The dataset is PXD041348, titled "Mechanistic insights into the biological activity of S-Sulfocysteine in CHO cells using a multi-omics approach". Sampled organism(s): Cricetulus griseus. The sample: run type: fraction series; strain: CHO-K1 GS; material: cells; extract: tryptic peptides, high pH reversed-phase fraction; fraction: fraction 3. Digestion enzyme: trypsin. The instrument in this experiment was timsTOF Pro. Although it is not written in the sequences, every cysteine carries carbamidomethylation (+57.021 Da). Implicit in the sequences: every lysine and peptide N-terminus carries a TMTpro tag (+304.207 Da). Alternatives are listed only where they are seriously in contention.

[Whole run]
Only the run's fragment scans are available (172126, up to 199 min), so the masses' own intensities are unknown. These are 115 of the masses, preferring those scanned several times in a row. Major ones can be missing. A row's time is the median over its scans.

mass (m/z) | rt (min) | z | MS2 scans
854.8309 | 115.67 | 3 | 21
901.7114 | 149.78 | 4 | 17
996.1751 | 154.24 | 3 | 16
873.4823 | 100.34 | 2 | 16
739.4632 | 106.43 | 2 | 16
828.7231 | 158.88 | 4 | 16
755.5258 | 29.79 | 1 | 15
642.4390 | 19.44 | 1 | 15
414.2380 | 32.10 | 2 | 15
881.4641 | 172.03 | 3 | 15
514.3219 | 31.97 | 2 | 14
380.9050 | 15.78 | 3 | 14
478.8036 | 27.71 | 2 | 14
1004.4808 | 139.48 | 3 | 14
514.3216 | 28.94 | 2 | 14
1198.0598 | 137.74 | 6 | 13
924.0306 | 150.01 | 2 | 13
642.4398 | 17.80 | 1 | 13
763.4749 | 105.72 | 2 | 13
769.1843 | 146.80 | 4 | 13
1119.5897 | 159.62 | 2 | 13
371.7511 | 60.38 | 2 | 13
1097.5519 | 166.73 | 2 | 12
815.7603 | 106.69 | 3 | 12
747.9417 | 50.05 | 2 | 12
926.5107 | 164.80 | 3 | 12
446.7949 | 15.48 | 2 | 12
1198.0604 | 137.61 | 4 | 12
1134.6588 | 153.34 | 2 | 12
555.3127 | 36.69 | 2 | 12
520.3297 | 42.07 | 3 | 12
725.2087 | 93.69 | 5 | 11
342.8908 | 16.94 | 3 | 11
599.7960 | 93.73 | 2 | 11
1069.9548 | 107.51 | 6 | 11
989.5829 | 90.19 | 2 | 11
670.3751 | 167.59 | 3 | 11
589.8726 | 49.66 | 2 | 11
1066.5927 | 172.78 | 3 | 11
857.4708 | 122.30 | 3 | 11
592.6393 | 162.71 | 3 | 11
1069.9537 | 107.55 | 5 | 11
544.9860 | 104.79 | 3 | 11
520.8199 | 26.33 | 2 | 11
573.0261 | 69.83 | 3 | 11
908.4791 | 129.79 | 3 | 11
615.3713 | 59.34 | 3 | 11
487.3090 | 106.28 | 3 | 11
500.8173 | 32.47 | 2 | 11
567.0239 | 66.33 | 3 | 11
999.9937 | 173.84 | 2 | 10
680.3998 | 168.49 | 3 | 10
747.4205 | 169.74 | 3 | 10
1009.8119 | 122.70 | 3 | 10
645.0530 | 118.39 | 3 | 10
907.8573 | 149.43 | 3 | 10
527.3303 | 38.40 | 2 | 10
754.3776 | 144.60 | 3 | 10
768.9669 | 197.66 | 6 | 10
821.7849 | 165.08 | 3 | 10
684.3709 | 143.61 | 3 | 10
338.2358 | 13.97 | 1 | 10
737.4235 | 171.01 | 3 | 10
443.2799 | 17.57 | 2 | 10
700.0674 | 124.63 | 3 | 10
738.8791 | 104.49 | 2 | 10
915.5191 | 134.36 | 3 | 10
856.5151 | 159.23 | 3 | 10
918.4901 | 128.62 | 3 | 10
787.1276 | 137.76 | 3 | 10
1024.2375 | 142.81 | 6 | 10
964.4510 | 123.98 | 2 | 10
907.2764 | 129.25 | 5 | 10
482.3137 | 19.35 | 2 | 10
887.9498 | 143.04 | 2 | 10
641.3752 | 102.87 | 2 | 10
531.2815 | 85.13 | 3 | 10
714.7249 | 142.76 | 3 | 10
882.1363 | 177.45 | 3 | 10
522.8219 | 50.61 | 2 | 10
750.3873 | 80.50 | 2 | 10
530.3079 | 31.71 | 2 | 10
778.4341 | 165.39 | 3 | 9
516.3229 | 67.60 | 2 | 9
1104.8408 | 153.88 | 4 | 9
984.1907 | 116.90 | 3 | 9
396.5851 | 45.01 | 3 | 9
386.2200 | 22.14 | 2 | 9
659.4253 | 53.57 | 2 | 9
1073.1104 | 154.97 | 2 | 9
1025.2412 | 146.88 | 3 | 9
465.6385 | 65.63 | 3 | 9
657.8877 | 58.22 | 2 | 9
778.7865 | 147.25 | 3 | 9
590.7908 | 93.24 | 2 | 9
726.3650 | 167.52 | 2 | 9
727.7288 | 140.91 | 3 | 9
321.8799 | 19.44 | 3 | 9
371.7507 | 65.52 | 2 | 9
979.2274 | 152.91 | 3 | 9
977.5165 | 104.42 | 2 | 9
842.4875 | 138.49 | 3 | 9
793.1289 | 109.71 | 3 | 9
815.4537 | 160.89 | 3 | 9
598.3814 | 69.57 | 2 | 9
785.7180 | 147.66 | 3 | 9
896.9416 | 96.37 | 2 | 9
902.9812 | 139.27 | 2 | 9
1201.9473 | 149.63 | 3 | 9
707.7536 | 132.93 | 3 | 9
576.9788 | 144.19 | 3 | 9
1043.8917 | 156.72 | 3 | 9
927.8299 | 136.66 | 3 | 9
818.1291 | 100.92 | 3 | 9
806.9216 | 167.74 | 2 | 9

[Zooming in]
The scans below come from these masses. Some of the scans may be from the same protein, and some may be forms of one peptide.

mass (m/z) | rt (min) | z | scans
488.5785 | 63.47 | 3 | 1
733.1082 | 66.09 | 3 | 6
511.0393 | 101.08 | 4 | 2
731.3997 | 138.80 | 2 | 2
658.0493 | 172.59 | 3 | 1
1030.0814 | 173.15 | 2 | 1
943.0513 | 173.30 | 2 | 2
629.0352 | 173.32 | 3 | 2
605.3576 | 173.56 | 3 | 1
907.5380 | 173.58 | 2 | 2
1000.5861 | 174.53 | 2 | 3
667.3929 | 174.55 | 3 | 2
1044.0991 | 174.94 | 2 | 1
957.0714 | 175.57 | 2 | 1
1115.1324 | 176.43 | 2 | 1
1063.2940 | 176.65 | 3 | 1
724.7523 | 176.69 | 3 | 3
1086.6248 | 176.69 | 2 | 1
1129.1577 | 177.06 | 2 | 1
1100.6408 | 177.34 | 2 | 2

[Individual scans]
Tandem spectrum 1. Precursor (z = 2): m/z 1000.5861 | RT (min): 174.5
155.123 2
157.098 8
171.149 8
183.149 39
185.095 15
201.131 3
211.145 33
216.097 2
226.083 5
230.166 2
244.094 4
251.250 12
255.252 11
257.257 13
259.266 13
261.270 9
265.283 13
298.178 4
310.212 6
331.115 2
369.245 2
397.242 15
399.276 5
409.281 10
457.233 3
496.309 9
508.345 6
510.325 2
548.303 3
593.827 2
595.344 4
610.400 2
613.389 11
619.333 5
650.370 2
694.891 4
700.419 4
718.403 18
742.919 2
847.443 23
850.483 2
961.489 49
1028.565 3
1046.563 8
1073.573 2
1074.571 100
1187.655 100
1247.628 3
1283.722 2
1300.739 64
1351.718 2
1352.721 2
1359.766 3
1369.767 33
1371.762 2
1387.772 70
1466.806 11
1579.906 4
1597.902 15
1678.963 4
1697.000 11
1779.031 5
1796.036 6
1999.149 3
Candidate: DQAVENILLSPLVVVS
Conf.: 99%
Marked peaks: [(183.149, "int(PL-CO)"), (211.145, "int(PL)"), (216.097, "int(EN-CO)"), (226.083, "int(EN-H2O)"), (244.094, "int(EN)"), (310.212, "int(PLV)"), (397.242, "int(SPLV)"), (409.281, "int(PLVV)"), (508.345, "int(PLVVV)"), (548.303, "b2+"), (613.389, "y6+"), (619.333, "b3+"), (700.419, "y7+"), (718.403, "b4+"), (847.443, "b5+"), (961.489, "b6+"), (1074.571, "b7+"), (1187.655, "b8+"), (1283.722, "b9-NH3+"), (1300.739, "b9+"), (1369.767, "b10-H2O+"), (1387.772, "b10+"), (1466.806, "b11-H2O+"), (1579.906, "b12-H2O+"), (1597.902, "b12+"), (1678.963, "b13-H2O+"), (1779.031, "b14-NH3+"), (1796.036, "b14+")]

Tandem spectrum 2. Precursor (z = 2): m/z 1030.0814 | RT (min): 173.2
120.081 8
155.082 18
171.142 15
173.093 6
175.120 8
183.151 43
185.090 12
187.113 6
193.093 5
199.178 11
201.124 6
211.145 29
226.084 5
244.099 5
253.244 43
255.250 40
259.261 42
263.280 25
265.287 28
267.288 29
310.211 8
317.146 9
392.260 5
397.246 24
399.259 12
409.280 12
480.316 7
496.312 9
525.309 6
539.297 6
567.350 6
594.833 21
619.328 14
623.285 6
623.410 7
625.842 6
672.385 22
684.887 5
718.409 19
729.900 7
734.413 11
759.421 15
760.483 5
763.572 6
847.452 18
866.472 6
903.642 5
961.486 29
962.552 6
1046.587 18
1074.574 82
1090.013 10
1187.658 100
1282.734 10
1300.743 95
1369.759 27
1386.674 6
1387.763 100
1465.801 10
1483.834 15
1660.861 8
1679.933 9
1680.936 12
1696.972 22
Candidate: DQAVENILLSPLVVASS
Conf.: 99%
Marked peaks: [(185.090, "int(SP)"), (201.124, "int(LS)"), (211.145, "int(PL)"), (310.211, "int(PLV)"), (397.246, "int(SPLV)"), (409.280, "int(PLVV)"), (480.316, "int(PLVVA)"), (567.350, "int(PLVVAS)"), (619.328, "b3+"), (672.385, "y7+"), (718.409, "b4+"), (759.421, "y8+"), (847.452, "b5+"), (961.486, "b6+"), (1074.574, "b7+"), (1187.658, "b8+"), (1282.734, "b9-H2O+"), (1300.743, "b9+"), (1369.759, "b10-H2O+"), (1387.763, "b10+"), (1679.933, "b13-NH3+"), (1680.936, "b13-NH3+ M+1"), (1696.972, "b13+")]

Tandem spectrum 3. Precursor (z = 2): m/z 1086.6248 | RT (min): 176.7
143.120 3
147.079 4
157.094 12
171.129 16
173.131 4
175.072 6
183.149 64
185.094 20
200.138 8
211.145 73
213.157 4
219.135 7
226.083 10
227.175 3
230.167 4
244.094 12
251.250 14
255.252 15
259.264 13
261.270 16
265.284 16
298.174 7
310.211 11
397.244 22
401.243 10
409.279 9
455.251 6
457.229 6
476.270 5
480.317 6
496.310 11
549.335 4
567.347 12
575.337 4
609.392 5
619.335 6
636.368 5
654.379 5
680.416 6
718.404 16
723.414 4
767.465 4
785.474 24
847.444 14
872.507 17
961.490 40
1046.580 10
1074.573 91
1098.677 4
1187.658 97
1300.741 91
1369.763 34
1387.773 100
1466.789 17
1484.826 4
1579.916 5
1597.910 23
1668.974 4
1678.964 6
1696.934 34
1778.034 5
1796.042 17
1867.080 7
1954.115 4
Compared with scan 2, the neutral mass is about 113.09 Da heavier. Shared peaks include that scan's b3+, b4+, b5+, b6+, b7+, b8+, b9+ and b10+. Moved by the same mass: scan 2's y7+ to 785.474 (y8+ here), y8+ to 872.507 (y9+ here).
Candidate: DQAVENILLSPLVVASSL
Conf.: 99%
Marked peaks: [(175.072, "int(SS)"), (183.149, "int(PL-CO)"), (211.145, "int(PL)"), (219.135, "y2+"), (226.083, "int(EN-H2O)"), (227.175, "int(IL)"), (244.094, "int(EN)"), (298.174, "int(LSP)"), (310.211, "int(PLV)"), (397.244, "int(SPLV)"), (409.279, "int(PLVV)"), (476.270, "y5+"), (480.317, "int(PLVVA)"), (567.347, "int(PLVVAS)"), (575.337, "y6+"), (619.335, "b3+"), (718.404, "b4+"), (767.465, "y8-H2O+"), (785.474, "y8+"), (847.444, "b5+"), (872.507, "y9+"), (961.490, "b6+"), (1046.580, "a7+"), (1074.573, "b7+"), (1098.677, "y11+"), (1187.658, "b8+"), (1300.741, "b9+"), (1369.763, "b10-H2O+"), (1387.773, "b10+"), (1484.826, "b11+"), (1597.910, "b12+"), (1678.964, "b13-H2O+"), (1778.034, "b14-H2O+"), (1796.042, "b14+"), (1867.080, "b15+"), (1954.115, "b16+")]

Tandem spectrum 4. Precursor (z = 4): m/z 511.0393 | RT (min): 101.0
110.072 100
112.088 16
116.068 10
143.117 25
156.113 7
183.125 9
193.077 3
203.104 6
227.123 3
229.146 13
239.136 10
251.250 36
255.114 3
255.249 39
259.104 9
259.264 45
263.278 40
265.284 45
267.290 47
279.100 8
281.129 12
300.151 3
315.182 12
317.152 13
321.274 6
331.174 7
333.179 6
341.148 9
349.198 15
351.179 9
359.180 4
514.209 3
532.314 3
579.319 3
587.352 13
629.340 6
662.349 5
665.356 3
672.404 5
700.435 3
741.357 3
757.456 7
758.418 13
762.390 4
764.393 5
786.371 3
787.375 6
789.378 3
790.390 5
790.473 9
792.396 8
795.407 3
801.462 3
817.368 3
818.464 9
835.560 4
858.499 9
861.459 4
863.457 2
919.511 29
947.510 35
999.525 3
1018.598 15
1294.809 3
Candidate: LRDEEVHTGLGELLR
Conf.: 90%
Marked peaks: [(110.072, "imm H"), (112.088, "imm R-NH3"), (587.352, "y5+"), (662.349, "b9-H2O++"), (672.404, "b3-NH3+"), (700.435, "y6+"), (757.456, "y7+"), (790.473, "a4+"), (818.464, "b4+"), (858.499, "y8+"), (919.511, "a5+"), (947.510, "b5+")]

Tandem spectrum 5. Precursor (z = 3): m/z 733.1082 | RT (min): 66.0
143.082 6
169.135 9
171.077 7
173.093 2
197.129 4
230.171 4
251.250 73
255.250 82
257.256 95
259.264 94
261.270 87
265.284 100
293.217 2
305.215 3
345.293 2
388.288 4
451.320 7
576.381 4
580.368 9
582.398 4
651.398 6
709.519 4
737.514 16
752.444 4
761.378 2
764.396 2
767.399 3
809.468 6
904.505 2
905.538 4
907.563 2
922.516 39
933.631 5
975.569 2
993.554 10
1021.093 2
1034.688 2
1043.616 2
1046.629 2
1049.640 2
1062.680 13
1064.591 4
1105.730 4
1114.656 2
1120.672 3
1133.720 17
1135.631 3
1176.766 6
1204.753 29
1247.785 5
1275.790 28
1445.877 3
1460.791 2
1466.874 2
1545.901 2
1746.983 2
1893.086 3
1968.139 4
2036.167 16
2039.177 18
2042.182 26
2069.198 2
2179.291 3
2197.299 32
Candidate: KPVEAAAP[+15.9949]GTAEK
Conf.: 75%
Next best: something unlisted - 25%
Marked peaks: [(305.215, "whole tag"), (451.320, "y1+"), (580.368, "y2+"), (651.398, "y3+"), (709.519, "a1+"), (737.514, "b1+"), (752.444, "y4+"), (809.468, "y5+"), (904.505, "y6-H2O+"), (922.516, "y6+"), (933.631, "b3+"), (993.554, "y7+"), (1034.688, "a4+"), (1062.680, "b4+"), (1064.591, "y8+"), (1133.720, "b5+"), (1135.631, "y9+"), (1176.766, "a6+"), (1204.753, "b6+"), (1275.790, "b7+"), (1460.791, "y12+"), (1746.983, "b12+"), (2197.299, "precursor+")]

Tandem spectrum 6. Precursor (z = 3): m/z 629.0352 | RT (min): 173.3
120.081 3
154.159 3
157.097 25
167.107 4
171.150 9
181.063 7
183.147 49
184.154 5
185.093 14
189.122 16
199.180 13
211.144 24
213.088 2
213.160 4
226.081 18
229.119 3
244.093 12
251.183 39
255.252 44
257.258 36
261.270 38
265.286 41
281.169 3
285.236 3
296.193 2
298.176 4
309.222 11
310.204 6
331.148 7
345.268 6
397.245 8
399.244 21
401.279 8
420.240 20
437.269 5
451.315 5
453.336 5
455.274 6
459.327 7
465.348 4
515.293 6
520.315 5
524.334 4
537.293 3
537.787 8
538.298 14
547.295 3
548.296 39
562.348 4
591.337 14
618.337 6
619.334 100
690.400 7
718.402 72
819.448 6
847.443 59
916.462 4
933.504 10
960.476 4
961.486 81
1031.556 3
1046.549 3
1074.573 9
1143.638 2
Compared with scan 2, the neutral mass is about 174.06 Da lighter. Shared peaks include scan 2's b3+, b4+, b5+, b6+ and b7+.
Candidate: DQAVENILLSPLVVA
Conf.: 99%
Marked peaks: [(157.097, "int(SP-CO)"), (183.147, "int(PL-CO)"), (185.093, "int(SP)"), (189.122, "y2+"), (211.144, "int(PL)"), (213.160, "int(LV)"), (226.081, "int(EN-H2O)"), (229.119, "int(VE)"), (244.093, "int(EN)"), (298.176, "int(LSP)"), (397.245, "int(SPLV)"), (401.279, "y4+"), (420.240, "b1+"), (548.296, "b2+"), (591.337, "a3+"), (619.334, "b3+"), (718.402, "b4+"), (819.448, "a5+"), (847.443, "b5+"), (961.486, "b6+"), (1074.573, "b7+")]

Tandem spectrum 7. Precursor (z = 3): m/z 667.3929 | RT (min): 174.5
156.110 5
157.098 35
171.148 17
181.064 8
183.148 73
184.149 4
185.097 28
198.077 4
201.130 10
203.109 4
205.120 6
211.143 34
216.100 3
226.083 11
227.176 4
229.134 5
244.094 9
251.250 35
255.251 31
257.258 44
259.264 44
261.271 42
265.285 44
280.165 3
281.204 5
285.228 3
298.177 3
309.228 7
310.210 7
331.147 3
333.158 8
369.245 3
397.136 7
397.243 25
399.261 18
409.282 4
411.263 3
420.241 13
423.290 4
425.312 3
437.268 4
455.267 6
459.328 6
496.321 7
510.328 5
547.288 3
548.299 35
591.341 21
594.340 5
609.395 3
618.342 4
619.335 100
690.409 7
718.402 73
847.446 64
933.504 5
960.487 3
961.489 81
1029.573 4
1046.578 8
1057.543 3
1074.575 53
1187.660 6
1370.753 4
The same neutral mass as scan 1, at another charge and at about the same time. Recurring here: scan 1's b2+, b3+, b4+, b5+, b6+, b7+ and b8+.
Candidate: DQAVENILLSPLVVVS
Conf.: 99%
Marked peaks: [(183.148, "int(PL-CO)"), (184.149, "int(PL-CO) M+1"), (205.120, "y2+"), (211.143, "int(PL)"), (226.083, "int(EN-H2O)"), (227.176, "int(IL)"), (244.094, "int(EN)"), (280.165, "int(LSP-H2O)"), (298.177, "int(LSP)"), (310.210, "int(PLV)"), (397.243, "int(SPLV)"), (409.282, "int(PLVV)"), (420.241, "b1+"), (548.299, "b2+"), (591.341, "a3+"), (619.335, "b3+"), (690.409, "a4+"), (718.402, "b4+"), (847.446, "b5+"), (961.489, "b6+"), (1046.578, "a7+"), (1057.543, "b7-NH3+"), (1074.575, "b7+"), (1187.660, "b8+"), (1370.753, "b10-NH3+")]

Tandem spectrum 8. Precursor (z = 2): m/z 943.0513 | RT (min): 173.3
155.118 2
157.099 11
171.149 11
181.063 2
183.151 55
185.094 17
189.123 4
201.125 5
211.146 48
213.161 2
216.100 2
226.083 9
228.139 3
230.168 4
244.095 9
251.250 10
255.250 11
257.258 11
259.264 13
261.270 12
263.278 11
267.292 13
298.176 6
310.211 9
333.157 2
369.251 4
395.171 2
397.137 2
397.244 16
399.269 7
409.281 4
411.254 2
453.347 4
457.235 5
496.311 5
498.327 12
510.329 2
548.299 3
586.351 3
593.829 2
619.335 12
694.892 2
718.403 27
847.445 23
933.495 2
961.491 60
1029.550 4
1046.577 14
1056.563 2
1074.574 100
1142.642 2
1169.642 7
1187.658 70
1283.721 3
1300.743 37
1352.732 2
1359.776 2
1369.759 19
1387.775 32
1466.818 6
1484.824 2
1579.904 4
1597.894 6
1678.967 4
Same neutral mass as scan 6, at another charge and at about the same time. Recurring here: that scan's b2+, b3+, b4+, b5+, b6+, b7+ and y2+.
Candidate: DQAVENILLSPLVVA
Conf.: 99%
Marked peaks: [(189.123, "y2+"), (201.125, "int(LS)"), (213.161, "int(LV)"), (298.176, "int(LSP)"), (310.211, "int(PLV)"), (397.244, "int(SPLV)"), (409.281, "int(PLVV)"), (498.327, "y5+"), (548.299, "b2+"), (619.335, "b3+"), (718.403, "b4+"), (847.445, "b5+"), (933.495, "a6+"), (961.491, "b6+"), (1046.577, "a7+"), (1056.563, "b7-H2O+"), (1074.574, "b7+"), (1169.642, "b8-H2O+"), (1187.658, "b8+"), (1283.721, "b9-NH3+"), (1300.743, "b9+"), (1359.776, "a10+"), (1369.759, "b10-H2O+"), (1387.775, "b10+"), (1466.818, "b11-H2O+"), (1484.824, "b11+"), (1579.904, "b12-H2O+"), (1678.967, "b13-H2O+")]

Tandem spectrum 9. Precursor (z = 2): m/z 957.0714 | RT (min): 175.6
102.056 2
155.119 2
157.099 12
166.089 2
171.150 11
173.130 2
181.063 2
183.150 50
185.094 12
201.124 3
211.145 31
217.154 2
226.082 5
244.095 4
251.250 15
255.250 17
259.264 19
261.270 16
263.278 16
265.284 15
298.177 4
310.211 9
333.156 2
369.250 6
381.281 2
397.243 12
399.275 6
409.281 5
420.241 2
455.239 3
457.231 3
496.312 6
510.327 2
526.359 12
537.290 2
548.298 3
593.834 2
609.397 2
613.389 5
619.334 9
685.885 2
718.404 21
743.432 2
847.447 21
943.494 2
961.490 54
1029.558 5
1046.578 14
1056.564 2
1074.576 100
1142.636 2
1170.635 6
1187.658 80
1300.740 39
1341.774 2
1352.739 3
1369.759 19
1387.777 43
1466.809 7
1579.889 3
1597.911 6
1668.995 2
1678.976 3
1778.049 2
Relative to scan 7, this peptide measures about 87.03 Da lighter. The peaks in common include that scan's b1+, b2+, b3+, b4+, b5+, b6+, b7+ and b8+.
Candidate: DQAVENILLSPLVVV
Conf.: 99%
Marked peaks: [(102.056, "imm E"), (173.130, "int(LS-CO)"), (183.150, "int(PL-CO)"), (201.124, "int(LS)"), (211.145, "int(PL)"), (217.154, "y2+"), (298.177, "int(LSP)"), (310.211, "int(PLV)"), (397.243, "int(SPLV)"), (409.281, "int(PLVV)"), (420.241, "b1+"), (526.359, "y5+"), (548.298, "b2+"), (613.389, "y6+"), (619.334, "b3+"), (718.404, "b4+"), (847.447, "b5+"), (961.490, "b6+"), (1046.578, "a7+"), (1056.564, "b7-H2O+"), (1074.576, "b7+"), (1170.635, "b8-NH3+"), (1187.658, "b8+"), (1300.740, "b9+"), (1369.759, "b10-H2O+"), (1387.777, "b10+"), (1466.809, "b11-H2O+"), (1579.889, "b12-H2O+"), (1597.911, "b12+"), (1678.976, "b13-H2O+"), (1778.049, "b14-H2O+")]

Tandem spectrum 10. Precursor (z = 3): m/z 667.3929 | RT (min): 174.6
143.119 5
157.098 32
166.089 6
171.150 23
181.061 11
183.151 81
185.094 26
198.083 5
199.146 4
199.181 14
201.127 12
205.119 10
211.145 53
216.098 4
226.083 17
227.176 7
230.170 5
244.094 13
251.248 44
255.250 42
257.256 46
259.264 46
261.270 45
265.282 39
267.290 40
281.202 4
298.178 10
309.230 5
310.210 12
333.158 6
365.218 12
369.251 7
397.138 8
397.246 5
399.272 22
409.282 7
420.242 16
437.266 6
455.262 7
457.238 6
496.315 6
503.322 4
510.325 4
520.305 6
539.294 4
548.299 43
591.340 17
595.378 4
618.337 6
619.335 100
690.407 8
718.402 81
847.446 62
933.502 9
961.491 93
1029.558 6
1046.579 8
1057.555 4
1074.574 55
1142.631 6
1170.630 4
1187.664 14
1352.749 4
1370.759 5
The same precursor as scan 7 and at about the same time. Shared peaks include that scan's b2+, b3+, b4+, b5+, b6+, b7+, b8+ and y2+.
Candidate: DQAVENILLSPLVVVS
Conf.: 99%
Marked peaks: [(205.119, "y2+"), (298.178, "int(LSP)"), (310.210, "int(PLV)"), (397.246, "int(SPLV)"), (409.282, "int(PLVV)"), (420.242, "b1+"), (520.305, "a2+"), (548.299, "b2+"), (591.340, "a3+"), (595.378, "y6-H2O+"), (619.335, "b3+"), (690.407, "a4+"), (718.402, "b4+"), (847.446, "b5+"), (961.491, "b6+"), (1046.579, "a7+"), (1057.555, "b7-NH3+"), (1074.574, "b7+"), (1170.630, "b8-NH3+"), (1187.664, "b8+"), (1370.759, "b10-NH3+")]

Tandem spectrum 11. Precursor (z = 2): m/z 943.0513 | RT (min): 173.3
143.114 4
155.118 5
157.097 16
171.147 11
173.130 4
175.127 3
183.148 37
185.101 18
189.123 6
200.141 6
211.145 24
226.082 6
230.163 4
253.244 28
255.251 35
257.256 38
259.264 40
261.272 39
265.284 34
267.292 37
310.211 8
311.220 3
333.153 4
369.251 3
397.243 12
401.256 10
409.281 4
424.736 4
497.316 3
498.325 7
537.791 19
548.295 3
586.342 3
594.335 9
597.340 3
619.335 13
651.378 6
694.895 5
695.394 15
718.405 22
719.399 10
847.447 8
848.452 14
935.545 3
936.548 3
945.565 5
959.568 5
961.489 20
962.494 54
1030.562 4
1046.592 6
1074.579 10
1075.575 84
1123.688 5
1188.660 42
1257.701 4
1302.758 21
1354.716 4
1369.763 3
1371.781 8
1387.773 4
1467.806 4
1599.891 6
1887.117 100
The same precursor as scan 8 and at about the same time. Recurring here: that scan's b3+, b4+, b5+, b6+, b7+, b10+, y2+ and y5+.
Candidate: DQAVENILLSPLVVA
Conf.: 90%
Marked peaks: [(189.123, "y2+"), (498.325, "y5+"), (548.295, "b2+"), (619.335, "b3+"), (718.405, "b4+"), (847.447, "b5+"), (961.489, "b6+"), (1074.579, "b7+"), (1369.763, "b10-H2O+"), (1387.773, "b10+"), (1467.806, "b11-NH3+")]

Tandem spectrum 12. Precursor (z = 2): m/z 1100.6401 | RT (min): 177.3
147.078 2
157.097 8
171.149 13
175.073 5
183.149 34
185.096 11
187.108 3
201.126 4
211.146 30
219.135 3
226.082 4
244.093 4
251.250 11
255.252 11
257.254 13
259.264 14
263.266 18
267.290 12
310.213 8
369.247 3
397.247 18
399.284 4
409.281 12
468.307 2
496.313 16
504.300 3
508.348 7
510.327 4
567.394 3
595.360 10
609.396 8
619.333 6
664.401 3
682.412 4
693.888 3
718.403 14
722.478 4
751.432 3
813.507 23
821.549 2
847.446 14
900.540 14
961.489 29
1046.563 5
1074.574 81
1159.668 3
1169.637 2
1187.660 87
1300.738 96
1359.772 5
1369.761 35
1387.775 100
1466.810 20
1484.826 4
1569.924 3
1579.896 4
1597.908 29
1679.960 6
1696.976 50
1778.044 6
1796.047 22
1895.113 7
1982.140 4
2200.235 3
Compared with scan 1, the neutral mass is about 200.11 Da heavier. Recurring here: scan 1's b5+, b6+, b7+, b8+, b9+, b10+, b12+ and b14+. Shifted by that mass: that scan's y6+ to 813.507 (y8+ here), y7+ to 900.540 (y9+ here).
Candidate: DQAVENILLSPLVVVSSL
Conf.: 99%
Marked peaks: [(175.073, "int(SS)"), (187.108, "int(VS)"), (201.126, "y2-H2O+"), (219.135, "y2+"), (226.082, "int(EN-H2O)"), (244.093, "int(EN)"), (310.213, "int(PLV)"), (397.247, "int(SPLV)"), (409.281, "int(PLVV)"), (504.300, "y5+"), (508.348, "int(PLVVV)"), (619.333, "b3+"), (718.403, "b4+"), (813.507, "y8+"), (847.446, "b5+"), (900.540, "y9+"), (961.489, "b6+"), (1074.574, "b7+"), (1159.668, "a8+"), (1169.637, "b8-H2O+"), (1187.660, "b8+"), (1300.738, "b9+"), (1359.772, "a10+"), (1369.761, "b10-H2O+"), (1387.775, "b10+"), (1466.810, "b11-H2O+"), (1484.826, "b11+"), (1569.924, "a12+"), (1579.896, "b12-H2O+"), (1597.908, "b12+"), (1679.960, "b13-NH3+"), (1696.976, "b13+"), (1778.044, "b14-H2O+"), (1796.047, "b14+"), (1895.113, "b15+"), (1982.140, "b16+")]

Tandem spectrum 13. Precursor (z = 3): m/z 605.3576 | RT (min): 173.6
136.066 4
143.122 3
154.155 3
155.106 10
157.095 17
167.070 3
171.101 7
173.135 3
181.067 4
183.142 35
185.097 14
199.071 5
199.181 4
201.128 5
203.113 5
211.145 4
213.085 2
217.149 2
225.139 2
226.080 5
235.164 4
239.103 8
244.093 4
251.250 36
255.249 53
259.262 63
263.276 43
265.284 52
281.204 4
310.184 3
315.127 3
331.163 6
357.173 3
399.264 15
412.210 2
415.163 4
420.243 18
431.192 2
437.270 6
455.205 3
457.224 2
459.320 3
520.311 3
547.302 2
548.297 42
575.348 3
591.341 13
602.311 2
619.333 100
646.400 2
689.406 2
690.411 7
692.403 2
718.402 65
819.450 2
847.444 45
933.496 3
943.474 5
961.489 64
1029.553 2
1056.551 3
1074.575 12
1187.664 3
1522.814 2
Compared with scan 6, this peptide measures about 71.03 Da lighter. The peaks in common include scan 6's b1+, b2+, b3+, b4+, b5+, b6+ and b7+.
Candidate: DQAVENILLSPLVV
Conf.: 99%
Marked peaks: [(211.145, "int(PL)"), (226.080, "int(EN-H2O)"), (244.093, "int(EN)"), (357.173, "int(ENI)"), (420.243, "b1+"), (520.311, "a2+"), (548.297, "b2+"), (591.341, "a3+"), (602.311, "b3-NH3+"), (619.333, "b3+"), (690.411, "a4+"), (718.402, "b4+"), (819.450, "a5+"), (847.444, "b5+"), (933.496, "a6+"), (943.474, "b6-H2O+"), (961.489, "b6+"), (1056.551, "b7-H2O+"), (1074.575, "b7+"), (1187.664, "b8+")]

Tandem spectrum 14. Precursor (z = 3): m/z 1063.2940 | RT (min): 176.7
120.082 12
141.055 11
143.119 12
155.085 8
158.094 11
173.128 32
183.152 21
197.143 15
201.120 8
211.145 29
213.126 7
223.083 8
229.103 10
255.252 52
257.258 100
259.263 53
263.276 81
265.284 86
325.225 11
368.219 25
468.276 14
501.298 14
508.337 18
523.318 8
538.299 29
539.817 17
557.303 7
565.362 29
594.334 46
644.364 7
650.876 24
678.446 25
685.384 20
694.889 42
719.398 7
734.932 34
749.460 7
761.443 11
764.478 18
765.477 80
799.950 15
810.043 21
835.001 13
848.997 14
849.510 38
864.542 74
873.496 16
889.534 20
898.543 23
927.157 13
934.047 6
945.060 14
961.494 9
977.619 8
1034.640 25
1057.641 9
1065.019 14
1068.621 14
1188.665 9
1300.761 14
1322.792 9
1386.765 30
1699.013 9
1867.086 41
Against scan 3, this peptide measures about 1015.63 Da heavier. The peaks in common include scan 3's b6+, b9+ and b15+.
Candidate: DQAVENILLSPLVVASSLGLVSLGGK
Conf.: 90%
Marked peaks: [(508.337, "y2+"), (565.362, "y3+"), (678.446, "y4+"), (765.477, "y5+"), (864.542, "y6+"), (961.494, "b6+"), (977.619, "y7+"), (1034.640, "y8+"), (1057.641, "y19++"), (1300.761, "b9+"), (1867.086, "b15+")]

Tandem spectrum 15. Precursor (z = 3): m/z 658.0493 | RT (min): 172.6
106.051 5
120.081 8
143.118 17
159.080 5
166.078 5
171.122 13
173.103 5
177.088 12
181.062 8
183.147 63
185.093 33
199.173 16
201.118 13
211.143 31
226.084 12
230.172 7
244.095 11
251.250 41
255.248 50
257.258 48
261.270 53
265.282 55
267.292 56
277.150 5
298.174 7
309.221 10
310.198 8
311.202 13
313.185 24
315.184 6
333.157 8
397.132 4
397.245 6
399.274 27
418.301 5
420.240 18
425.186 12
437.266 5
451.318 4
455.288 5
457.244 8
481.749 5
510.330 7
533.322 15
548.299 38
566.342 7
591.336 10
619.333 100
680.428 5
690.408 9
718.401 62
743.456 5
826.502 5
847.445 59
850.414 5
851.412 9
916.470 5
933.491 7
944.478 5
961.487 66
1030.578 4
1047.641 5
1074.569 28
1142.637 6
Compared with scan 2, this peptide measures about 87.02 Da lighter. The peaks in common include that scan's b3+, b4+, b5+, b6+ and b7+.
Candidate: DQAVENILLSPLVVAS
Conf.: 99%
Marked peaks: [(106.051, "y1+"), (177.088, "y2+"), (298.174, "int(LSP)"), (397.245, "int(SPLV)"), (420.240, "b1+"), (548.299, "b2+"), (591.336, "a3+"), (619.333, "b3+"), (690.408, "a4+"), (718.401, "b4+"), (847.445, "b5+"), (933.491, "a6+"), (961.487, "b6+"), (1074.569, "b7+")]

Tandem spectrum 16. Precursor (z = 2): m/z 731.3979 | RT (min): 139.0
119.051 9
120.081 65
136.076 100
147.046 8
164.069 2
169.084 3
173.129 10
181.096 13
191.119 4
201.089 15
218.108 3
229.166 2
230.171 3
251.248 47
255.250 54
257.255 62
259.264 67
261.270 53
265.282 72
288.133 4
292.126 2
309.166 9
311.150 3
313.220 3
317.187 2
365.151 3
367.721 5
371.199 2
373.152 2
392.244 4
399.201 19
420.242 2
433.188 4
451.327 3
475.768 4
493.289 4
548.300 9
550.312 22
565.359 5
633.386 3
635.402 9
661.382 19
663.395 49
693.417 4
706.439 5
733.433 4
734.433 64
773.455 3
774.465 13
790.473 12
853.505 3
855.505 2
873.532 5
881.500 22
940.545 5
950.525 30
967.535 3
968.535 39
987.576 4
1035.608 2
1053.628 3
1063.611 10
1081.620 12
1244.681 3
Candidate: STGLAFSLYQA
Conf.: 99%
Marked peaks: [(120.081, "imm F"), (136.076, "imm Y"), (292.126, "int(YQ)"), (392.244, "b1+"), (493.289, "b2+"), (550.312, "b3+"), (635.402, "a4+"), (663.395, "b4+"), (706.439, "a5+"), (734.433, "b5+"), (853.505, "a6+"), (881.500, "b6+"), (950.525, "b7-H2O+"), (968.535, "b7+"), (1063.611, "b8-H2O+"), (1081.620, "b8+"), (1244.681, "b9+")]

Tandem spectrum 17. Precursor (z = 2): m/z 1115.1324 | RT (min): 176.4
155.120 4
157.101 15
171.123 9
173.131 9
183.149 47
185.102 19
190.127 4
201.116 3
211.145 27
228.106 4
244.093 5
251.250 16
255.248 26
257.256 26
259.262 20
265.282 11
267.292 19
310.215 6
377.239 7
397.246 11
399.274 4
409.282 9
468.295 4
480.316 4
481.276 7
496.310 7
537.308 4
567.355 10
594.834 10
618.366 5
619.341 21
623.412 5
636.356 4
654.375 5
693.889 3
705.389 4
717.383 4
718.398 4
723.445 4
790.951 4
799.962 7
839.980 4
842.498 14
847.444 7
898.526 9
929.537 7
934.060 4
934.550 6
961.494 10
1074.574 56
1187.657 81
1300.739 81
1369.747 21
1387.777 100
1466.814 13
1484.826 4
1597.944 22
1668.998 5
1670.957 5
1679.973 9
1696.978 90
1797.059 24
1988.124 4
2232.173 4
Against scan 3, this peptide measures about 57.02 Da heavier. Recurring here: scan 3's b4+, b5+, b6+, b7+, b8+, b9+, b10+ and b11+. Moved by the same mass: that scan's y8+ to 842.498 (y9+ here), y9+ to 929.537 (y10+ here).
Candidate: DQAVENILLSPLVVASSLG
Conf.: 99%
Marked peaks: [(183.149, "int(PL-CO)"), (211.145, "int(PL)"), (244.093, "int(EN)"), (310.215, "int(PLV)"), (397.246, "int(SPLV)"), (409.282, "int(PLVV)"), (480.316, "int(PLVVA)"), (619.341, "b3+"), (718.398, "b4+"), (842.498, "y9+"), (847.444, "b5+"), (929.537, "y10+"), (961.494, "b6+"), (1074.574, "b7+"), (1187.657, "b8+"), (1300.739, "b9+"), (1369.747, "b10-H2O+"), (1387.777, "b10+"), (1466.814, "b11-H2O+"), (1484.826, "b11+"), (1679.973, "b13-NH3+"), (1696.978, "b13+")]

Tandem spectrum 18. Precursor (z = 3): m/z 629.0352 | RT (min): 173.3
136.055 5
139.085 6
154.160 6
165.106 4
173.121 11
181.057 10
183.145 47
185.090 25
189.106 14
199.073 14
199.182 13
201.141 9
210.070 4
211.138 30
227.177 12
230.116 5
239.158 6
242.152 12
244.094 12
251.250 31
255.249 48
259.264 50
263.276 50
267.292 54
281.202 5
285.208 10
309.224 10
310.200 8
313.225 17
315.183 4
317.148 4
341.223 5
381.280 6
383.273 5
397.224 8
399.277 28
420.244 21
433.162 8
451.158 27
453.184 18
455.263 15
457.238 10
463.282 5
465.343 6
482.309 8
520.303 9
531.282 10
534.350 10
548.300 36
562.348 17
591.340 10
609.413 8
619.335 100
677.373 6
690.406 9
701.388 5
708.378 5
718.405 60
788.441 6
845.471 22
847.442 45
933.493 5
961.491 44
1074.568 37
The same precursor as scan 6 and at about the same time. Shared peaks include scan 6's b1+, b2+, b3+, b4+, b5+, b6+ and b7+.
Candidate: DQAVENILLSPLVVA
Conf.: 99%
Marked peaks: [(420.244, "b1+"), (520.303, "a2+"), (531.282, "b2-NH3+"), (548.300, "b2+"), (591.340, "a3+"), (619.335, "b3+"), (690.406, "a4+"), (701.388, "b4-NH3+"), (718.405, "b4+"), (847.442, "b5+"), (933.493, "a6+"), (961.491, "b6+"), (1074.568, "b7+")]

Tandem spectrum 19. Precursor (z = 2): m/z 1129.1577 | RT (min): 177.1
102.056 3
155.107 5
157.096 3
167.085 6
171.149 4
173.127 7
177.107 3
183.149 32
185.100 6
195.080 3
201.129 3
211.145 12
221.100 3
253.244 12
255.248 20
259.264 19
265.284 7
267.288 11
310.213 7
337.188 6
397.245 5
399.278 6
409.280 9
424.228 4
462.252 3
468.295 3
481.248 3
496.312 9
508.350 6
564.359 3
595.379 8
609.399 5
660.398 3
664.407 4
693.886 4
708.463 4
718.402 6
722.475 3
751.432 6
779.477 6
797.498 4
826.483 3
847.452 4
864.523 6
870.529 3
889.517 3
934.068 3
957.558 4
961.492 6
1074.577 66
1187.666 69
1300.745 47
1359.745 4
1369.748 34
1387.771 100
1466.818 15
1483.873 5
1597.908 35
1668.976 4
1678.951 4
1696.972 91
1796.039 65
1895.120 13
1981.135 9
Relative to scan 12, this peptide measures about 57.04 Da heavier. The peaks in common include that scan's b7+, b8+, b9+, b10+, b12+, b13+, b14+ and b15+. Shifted by that mass: that scan's y8+ to 870.529 (y9+ here), y9+ to 957.558 (y10+ here).
Candidate: DQAVENILLSPLVVVSSLG
Conf.: 99%
Marked peaks: [(102.056, "imm E"), (183.149, "int(PL-CO)"), (211.145, "int(PL)"), (310.213, "int(PLV)"), (397.245, "int(SPLV)"), (409.280, "int(PLVV)"), (462.252, "y5+"), (508.350, "int(PLVVV)"), (595.379, "int(PLVVVS)"), (660.398, "y7+"), (718.402, "b4+"), (847.452, "b5+"), (870.529, "y9+"), (957.558, "y10+"), (961.492, "b6+"), (1074.577, "b7+"), (1187.666, "b8+"), (1300.745, "b9+"), (1369.748, "b10-H2O+"), (1387.771, "b10+"), (1466.818, "b11-H2O+"), (1597.908, "b12+"), (1668.976, "a13+"), (1678.951, "b13-H2O+"), (1696.972, "b13+"), (1796.039, "b14+"), (1895.120, "b15+")]

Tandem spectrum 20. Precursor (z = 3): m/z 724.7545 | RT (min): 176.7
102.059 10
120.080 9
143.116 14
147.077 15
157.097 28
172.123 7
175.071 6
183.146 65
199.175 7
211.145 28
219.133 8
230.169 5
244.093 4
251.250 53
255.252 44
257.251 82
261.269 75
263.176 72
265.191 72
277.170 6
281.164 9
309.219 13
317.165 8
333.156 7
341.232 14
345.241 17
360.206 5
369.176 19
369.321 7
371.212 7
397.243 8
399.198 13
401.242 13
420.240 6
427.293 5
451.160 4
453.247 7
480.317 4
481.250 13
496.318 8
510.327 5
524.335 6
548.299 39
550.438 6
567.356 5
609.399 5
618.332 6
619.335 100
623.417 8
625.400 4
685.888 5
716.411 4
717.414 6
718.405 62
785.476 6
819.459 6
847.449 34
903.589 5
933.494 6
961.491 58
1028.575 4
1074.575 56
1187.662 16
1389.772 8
The same neutral mass as scan 3, in a different charge state and at about the same time. Shared peaks include that scan's b3+, b4+, b5+, b6+, b7+, b8+, y2+ and y8+.
Candidate: DQAVENILLSPLVVASSL
Conf.: 99%
Marked peaks: [(219.133, "y2+"), (397.243, "int(SPLV)"), (420.240, "b1+"), (427.293, "int(ILLS)"), (480.317, "int(PLVVA)"), (548.299, "b2+"), (619.335, "b3+"), (718.405, "b4+"), (785.476, "y8+"), (847.449, "b5+"), (933.494, "a6+"), (961.491, "b6+"), (1074.575, "b7+"), (1187.662, "b8+")]

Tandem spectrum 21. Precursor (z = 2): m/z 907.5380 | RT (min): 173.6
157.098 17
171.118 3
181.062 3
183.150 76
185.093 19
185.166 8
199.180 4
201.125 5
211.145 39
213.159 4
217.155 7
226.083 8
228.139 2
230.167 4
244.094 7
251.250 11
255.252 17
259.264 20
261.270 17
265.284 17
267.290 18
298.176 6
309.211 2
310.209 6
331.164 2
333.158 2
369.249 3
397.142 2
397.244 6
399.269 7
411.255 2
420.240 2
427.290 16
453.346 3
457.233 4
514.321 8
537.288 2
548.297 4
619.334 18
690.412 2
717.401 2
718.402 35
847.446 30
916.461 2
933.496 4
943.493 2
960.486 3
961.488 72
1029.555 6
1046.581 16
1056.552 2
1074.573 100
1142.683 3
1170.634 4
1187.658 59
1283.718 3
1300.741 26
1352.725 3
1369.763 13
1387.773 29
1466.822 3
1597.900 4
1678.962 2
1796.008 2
Same neutral mass as scan 13, in a different charge state and at about the same time. The peaks in common include scan 13's b1+, b2+, b3+, b4+, b5+, b6+, b7+ and b8+.
Candidate: DQAVENILLSPLVV
Conf.: 99%
Marked peaks: [(157.098, "int(SP-CO)"), (183.150, "int(PL-CO)"), (185.093, "int(SP)"), (185.166, "int(LV-CO)"), (211.145, "int(PL)"), (213.159, "int(LV)"), (217.155, "y2+"), (226.083, "int(EN-H2O)"), (244.094, "int(EN)"), (298.176, "int(LSP)"), (310.209, "int(PLV)"), (397.244, "int(SPLV)"), (420.240, "b1+"), (427.290, "y4+"), (514.321, "y5+"), (548.297, "b2+"), (619.334, "b3+"), (690.412, "a4+"), (718.402, "b4+"), (847.446, "b5+"), (933.496, "a6+"), (961.488, "b6+"), (1046.581, "a7+"), (1056.552, "b7-H2O+"), (1074.573, "b7+"), (1170.634, "b8-NH3+"), (1187.658, "b8+"), (1283.718, "b9-NH3+"), (1300.741, "b9+"), (1369.763, "b10-H2O+"), (1387.773, "b10+"), (1466.822, "b11-H2O+"), (1597.900, "b12+"), (1678.962, "b13-H2O+")]

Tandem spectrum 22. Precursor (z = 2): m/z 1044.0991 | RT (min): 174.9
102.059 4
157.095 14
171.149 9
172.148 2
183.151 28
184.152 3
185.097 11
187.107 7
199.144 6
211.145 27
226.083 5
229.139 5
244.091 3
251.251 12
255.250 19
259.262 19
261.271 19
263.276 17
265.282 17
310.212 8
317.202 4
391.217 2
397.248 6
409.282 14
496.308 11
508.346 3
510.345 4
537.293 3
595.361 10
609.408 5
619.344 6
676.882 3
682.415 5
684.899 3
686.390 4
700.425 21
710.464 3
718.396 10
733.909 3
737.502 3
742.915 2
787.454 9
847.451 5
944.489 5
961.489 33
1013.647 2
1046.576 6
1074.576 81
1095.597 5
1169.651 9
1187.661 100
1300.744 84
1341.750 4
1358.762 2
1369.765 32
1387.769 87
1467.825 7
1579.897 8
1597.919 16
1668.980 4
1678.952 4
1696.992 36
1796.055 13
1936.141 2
Relative to scan 1, this peptide measures about 87.03 Da heavier. The peaks in common include scan 1's b5+, b6+, b7+, b8+, b9+, b10+, b12+ and b14+. Moved by the same mass: scan 1's y6+ to 700.425 (y7+ here), y7+ to 787.454 (y8+ here).
Candidate: DQAVENILLSPLVVVSS
Conf.: 99%
Marked peaks: [(171.149, "int(VV-CO)"), (183.151, "int(PL-CO)"), (184.152, "int(PL-CO) M+1"), (187.107, "int(VS)"), (199.144, "int(VV)"), (211.145, "int(PL)"), (226.083, "int(EN-H2O)"), (244.091, "int(EN)"), (310.212, "int(PLV)"), (391.217, "y4+"), (397.248, "int(SPLV)"), (409.282, "int(PLVV)"), (508.346, "int(PLVVV)"), (619.344, "b3+"), (682.415, "y7-H2O+"), (700.425, "y7+"), (718.396, "b4+"), (787.454, "y8+"), (847.451, "b5+"), (961.489, "b6+"), (1046.576, "a7+"), (1074.576, "b7+"), (1169.651, "b8-H2O+"), (1187.661, "b8+"), (1300.744, "b9+"), (1369.765, "b10-H2O+"), (1387.769, "b10+"), (1467.825, "b11-NH3+"), (1579.897, "b12-H2O+"), (1597.919, "b12+"), (1668.980, "a13+"), (1678.952, "b13-H2O+"), (1696.992, "b13+"), (1796.055, "b14+")]

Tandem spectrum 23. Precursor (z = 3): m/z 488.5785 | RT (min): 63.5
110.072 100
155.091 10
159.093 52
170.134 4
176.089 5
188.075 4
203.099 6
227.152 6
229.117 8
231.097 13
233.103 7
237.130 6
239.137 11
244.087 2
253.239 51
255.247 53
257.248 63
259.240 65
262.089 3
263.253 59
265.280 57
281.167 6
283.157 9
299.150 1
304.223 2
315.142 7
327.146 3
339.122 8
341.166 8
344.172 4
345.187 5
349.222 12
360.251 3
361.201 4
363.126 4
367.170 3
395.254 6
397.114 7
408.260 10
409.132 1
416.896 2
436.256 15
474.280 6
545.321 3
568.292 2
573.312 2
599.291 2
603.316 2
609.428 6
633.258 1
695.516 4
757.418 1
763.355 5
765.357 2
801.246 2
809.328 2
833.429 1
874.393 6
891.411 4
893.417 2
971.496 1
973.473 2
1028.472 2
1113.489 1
Candidate: unassigned

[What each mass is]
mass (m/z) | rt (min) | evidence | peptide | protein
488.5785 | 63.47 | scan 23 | unknown | -
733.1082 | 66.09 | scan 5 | KPVEAAAP[+15.9949]GTAEK (uncertain) | Serpin H1 (G3IDD4), if the peptide is right
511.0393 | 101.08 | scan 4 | LRDEEVHTGLGELLR | Serpin H1 (G3IDD4)
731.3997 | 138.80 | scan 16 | STGLAFSLYQA | Serpin H1 (G3IDD4)
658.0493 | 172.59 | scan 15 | DQAVENILLSPLVVAS | Serpin H1 (G3IDD4)
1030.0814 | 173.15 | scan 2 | DQAVENILLSPLVVASS | Serpin H1 (G3IDD4)
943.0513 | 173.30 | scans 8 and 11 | DQAVENILLSPLVVA | Serpin H1 (G3IDD4)
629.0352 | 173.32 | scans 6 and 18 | DQAVENILLSPLVVA | Serpin H1 (G3IDD4)
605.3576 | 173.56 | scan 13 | DQAVENILLSPLVV | Serpin H1 (G3IDD4)
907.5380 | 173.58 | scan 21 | DQAVENILLSPLVV | Serpin H1 (G3IDD4)
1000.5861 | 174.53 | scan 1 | DQAVENILLSPLVVVS | a variant or close relative of Serpin H1 (G3IDD4)
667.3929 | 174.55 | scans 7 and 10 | DQAVENILLSPLVVVS | a variant or close relative of Serpin H1 (G3IDD4)
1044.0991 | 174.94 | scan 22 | DQAVENILLSPLVVVSS | a variant or close relative of Serpin H1 (G3IDD4)
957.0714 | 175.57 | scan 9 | DQAVENILLSPLVVV | a variant or close relative of Serpin H1 (G3IDD4)
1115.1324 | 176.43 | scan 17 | DQAVENILLSPLVVASSLG | Serpin H1 (G3IDD4)
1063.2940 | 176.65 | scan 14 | DQAVENILLSPLVVASSLGLVSLGGK | Serpin H1 (G3IDD4)
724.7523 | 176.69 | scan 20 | DQAVENILLSPLVVASSL | Serpin H1 (G3IDD4)
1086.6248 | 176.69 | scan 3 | DQAVENILLSPLVVASSL | Serpin H1 (G3IDD4)
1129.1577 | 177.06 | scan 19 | DQAVENILLSPLVVVSSLG | a variant or close relative of Serpin H1 (G3IDD4)
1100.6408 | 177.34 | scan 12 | DQAVENILLSPLVVVSSL | a variant or close relative of Serpin H1 (G3IDD4)

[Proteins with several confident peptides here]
- Scans 1, 2, 3, 4, 6, 7, 8, 9, 10, 11, 12, 13, 14, 15, 16, 17, 18, 19, 20, 21 and 22: 14 peptides of Serpin H1 (I79_021710, G3IDD4) or of its close relatives. Scan 5 may belong here too.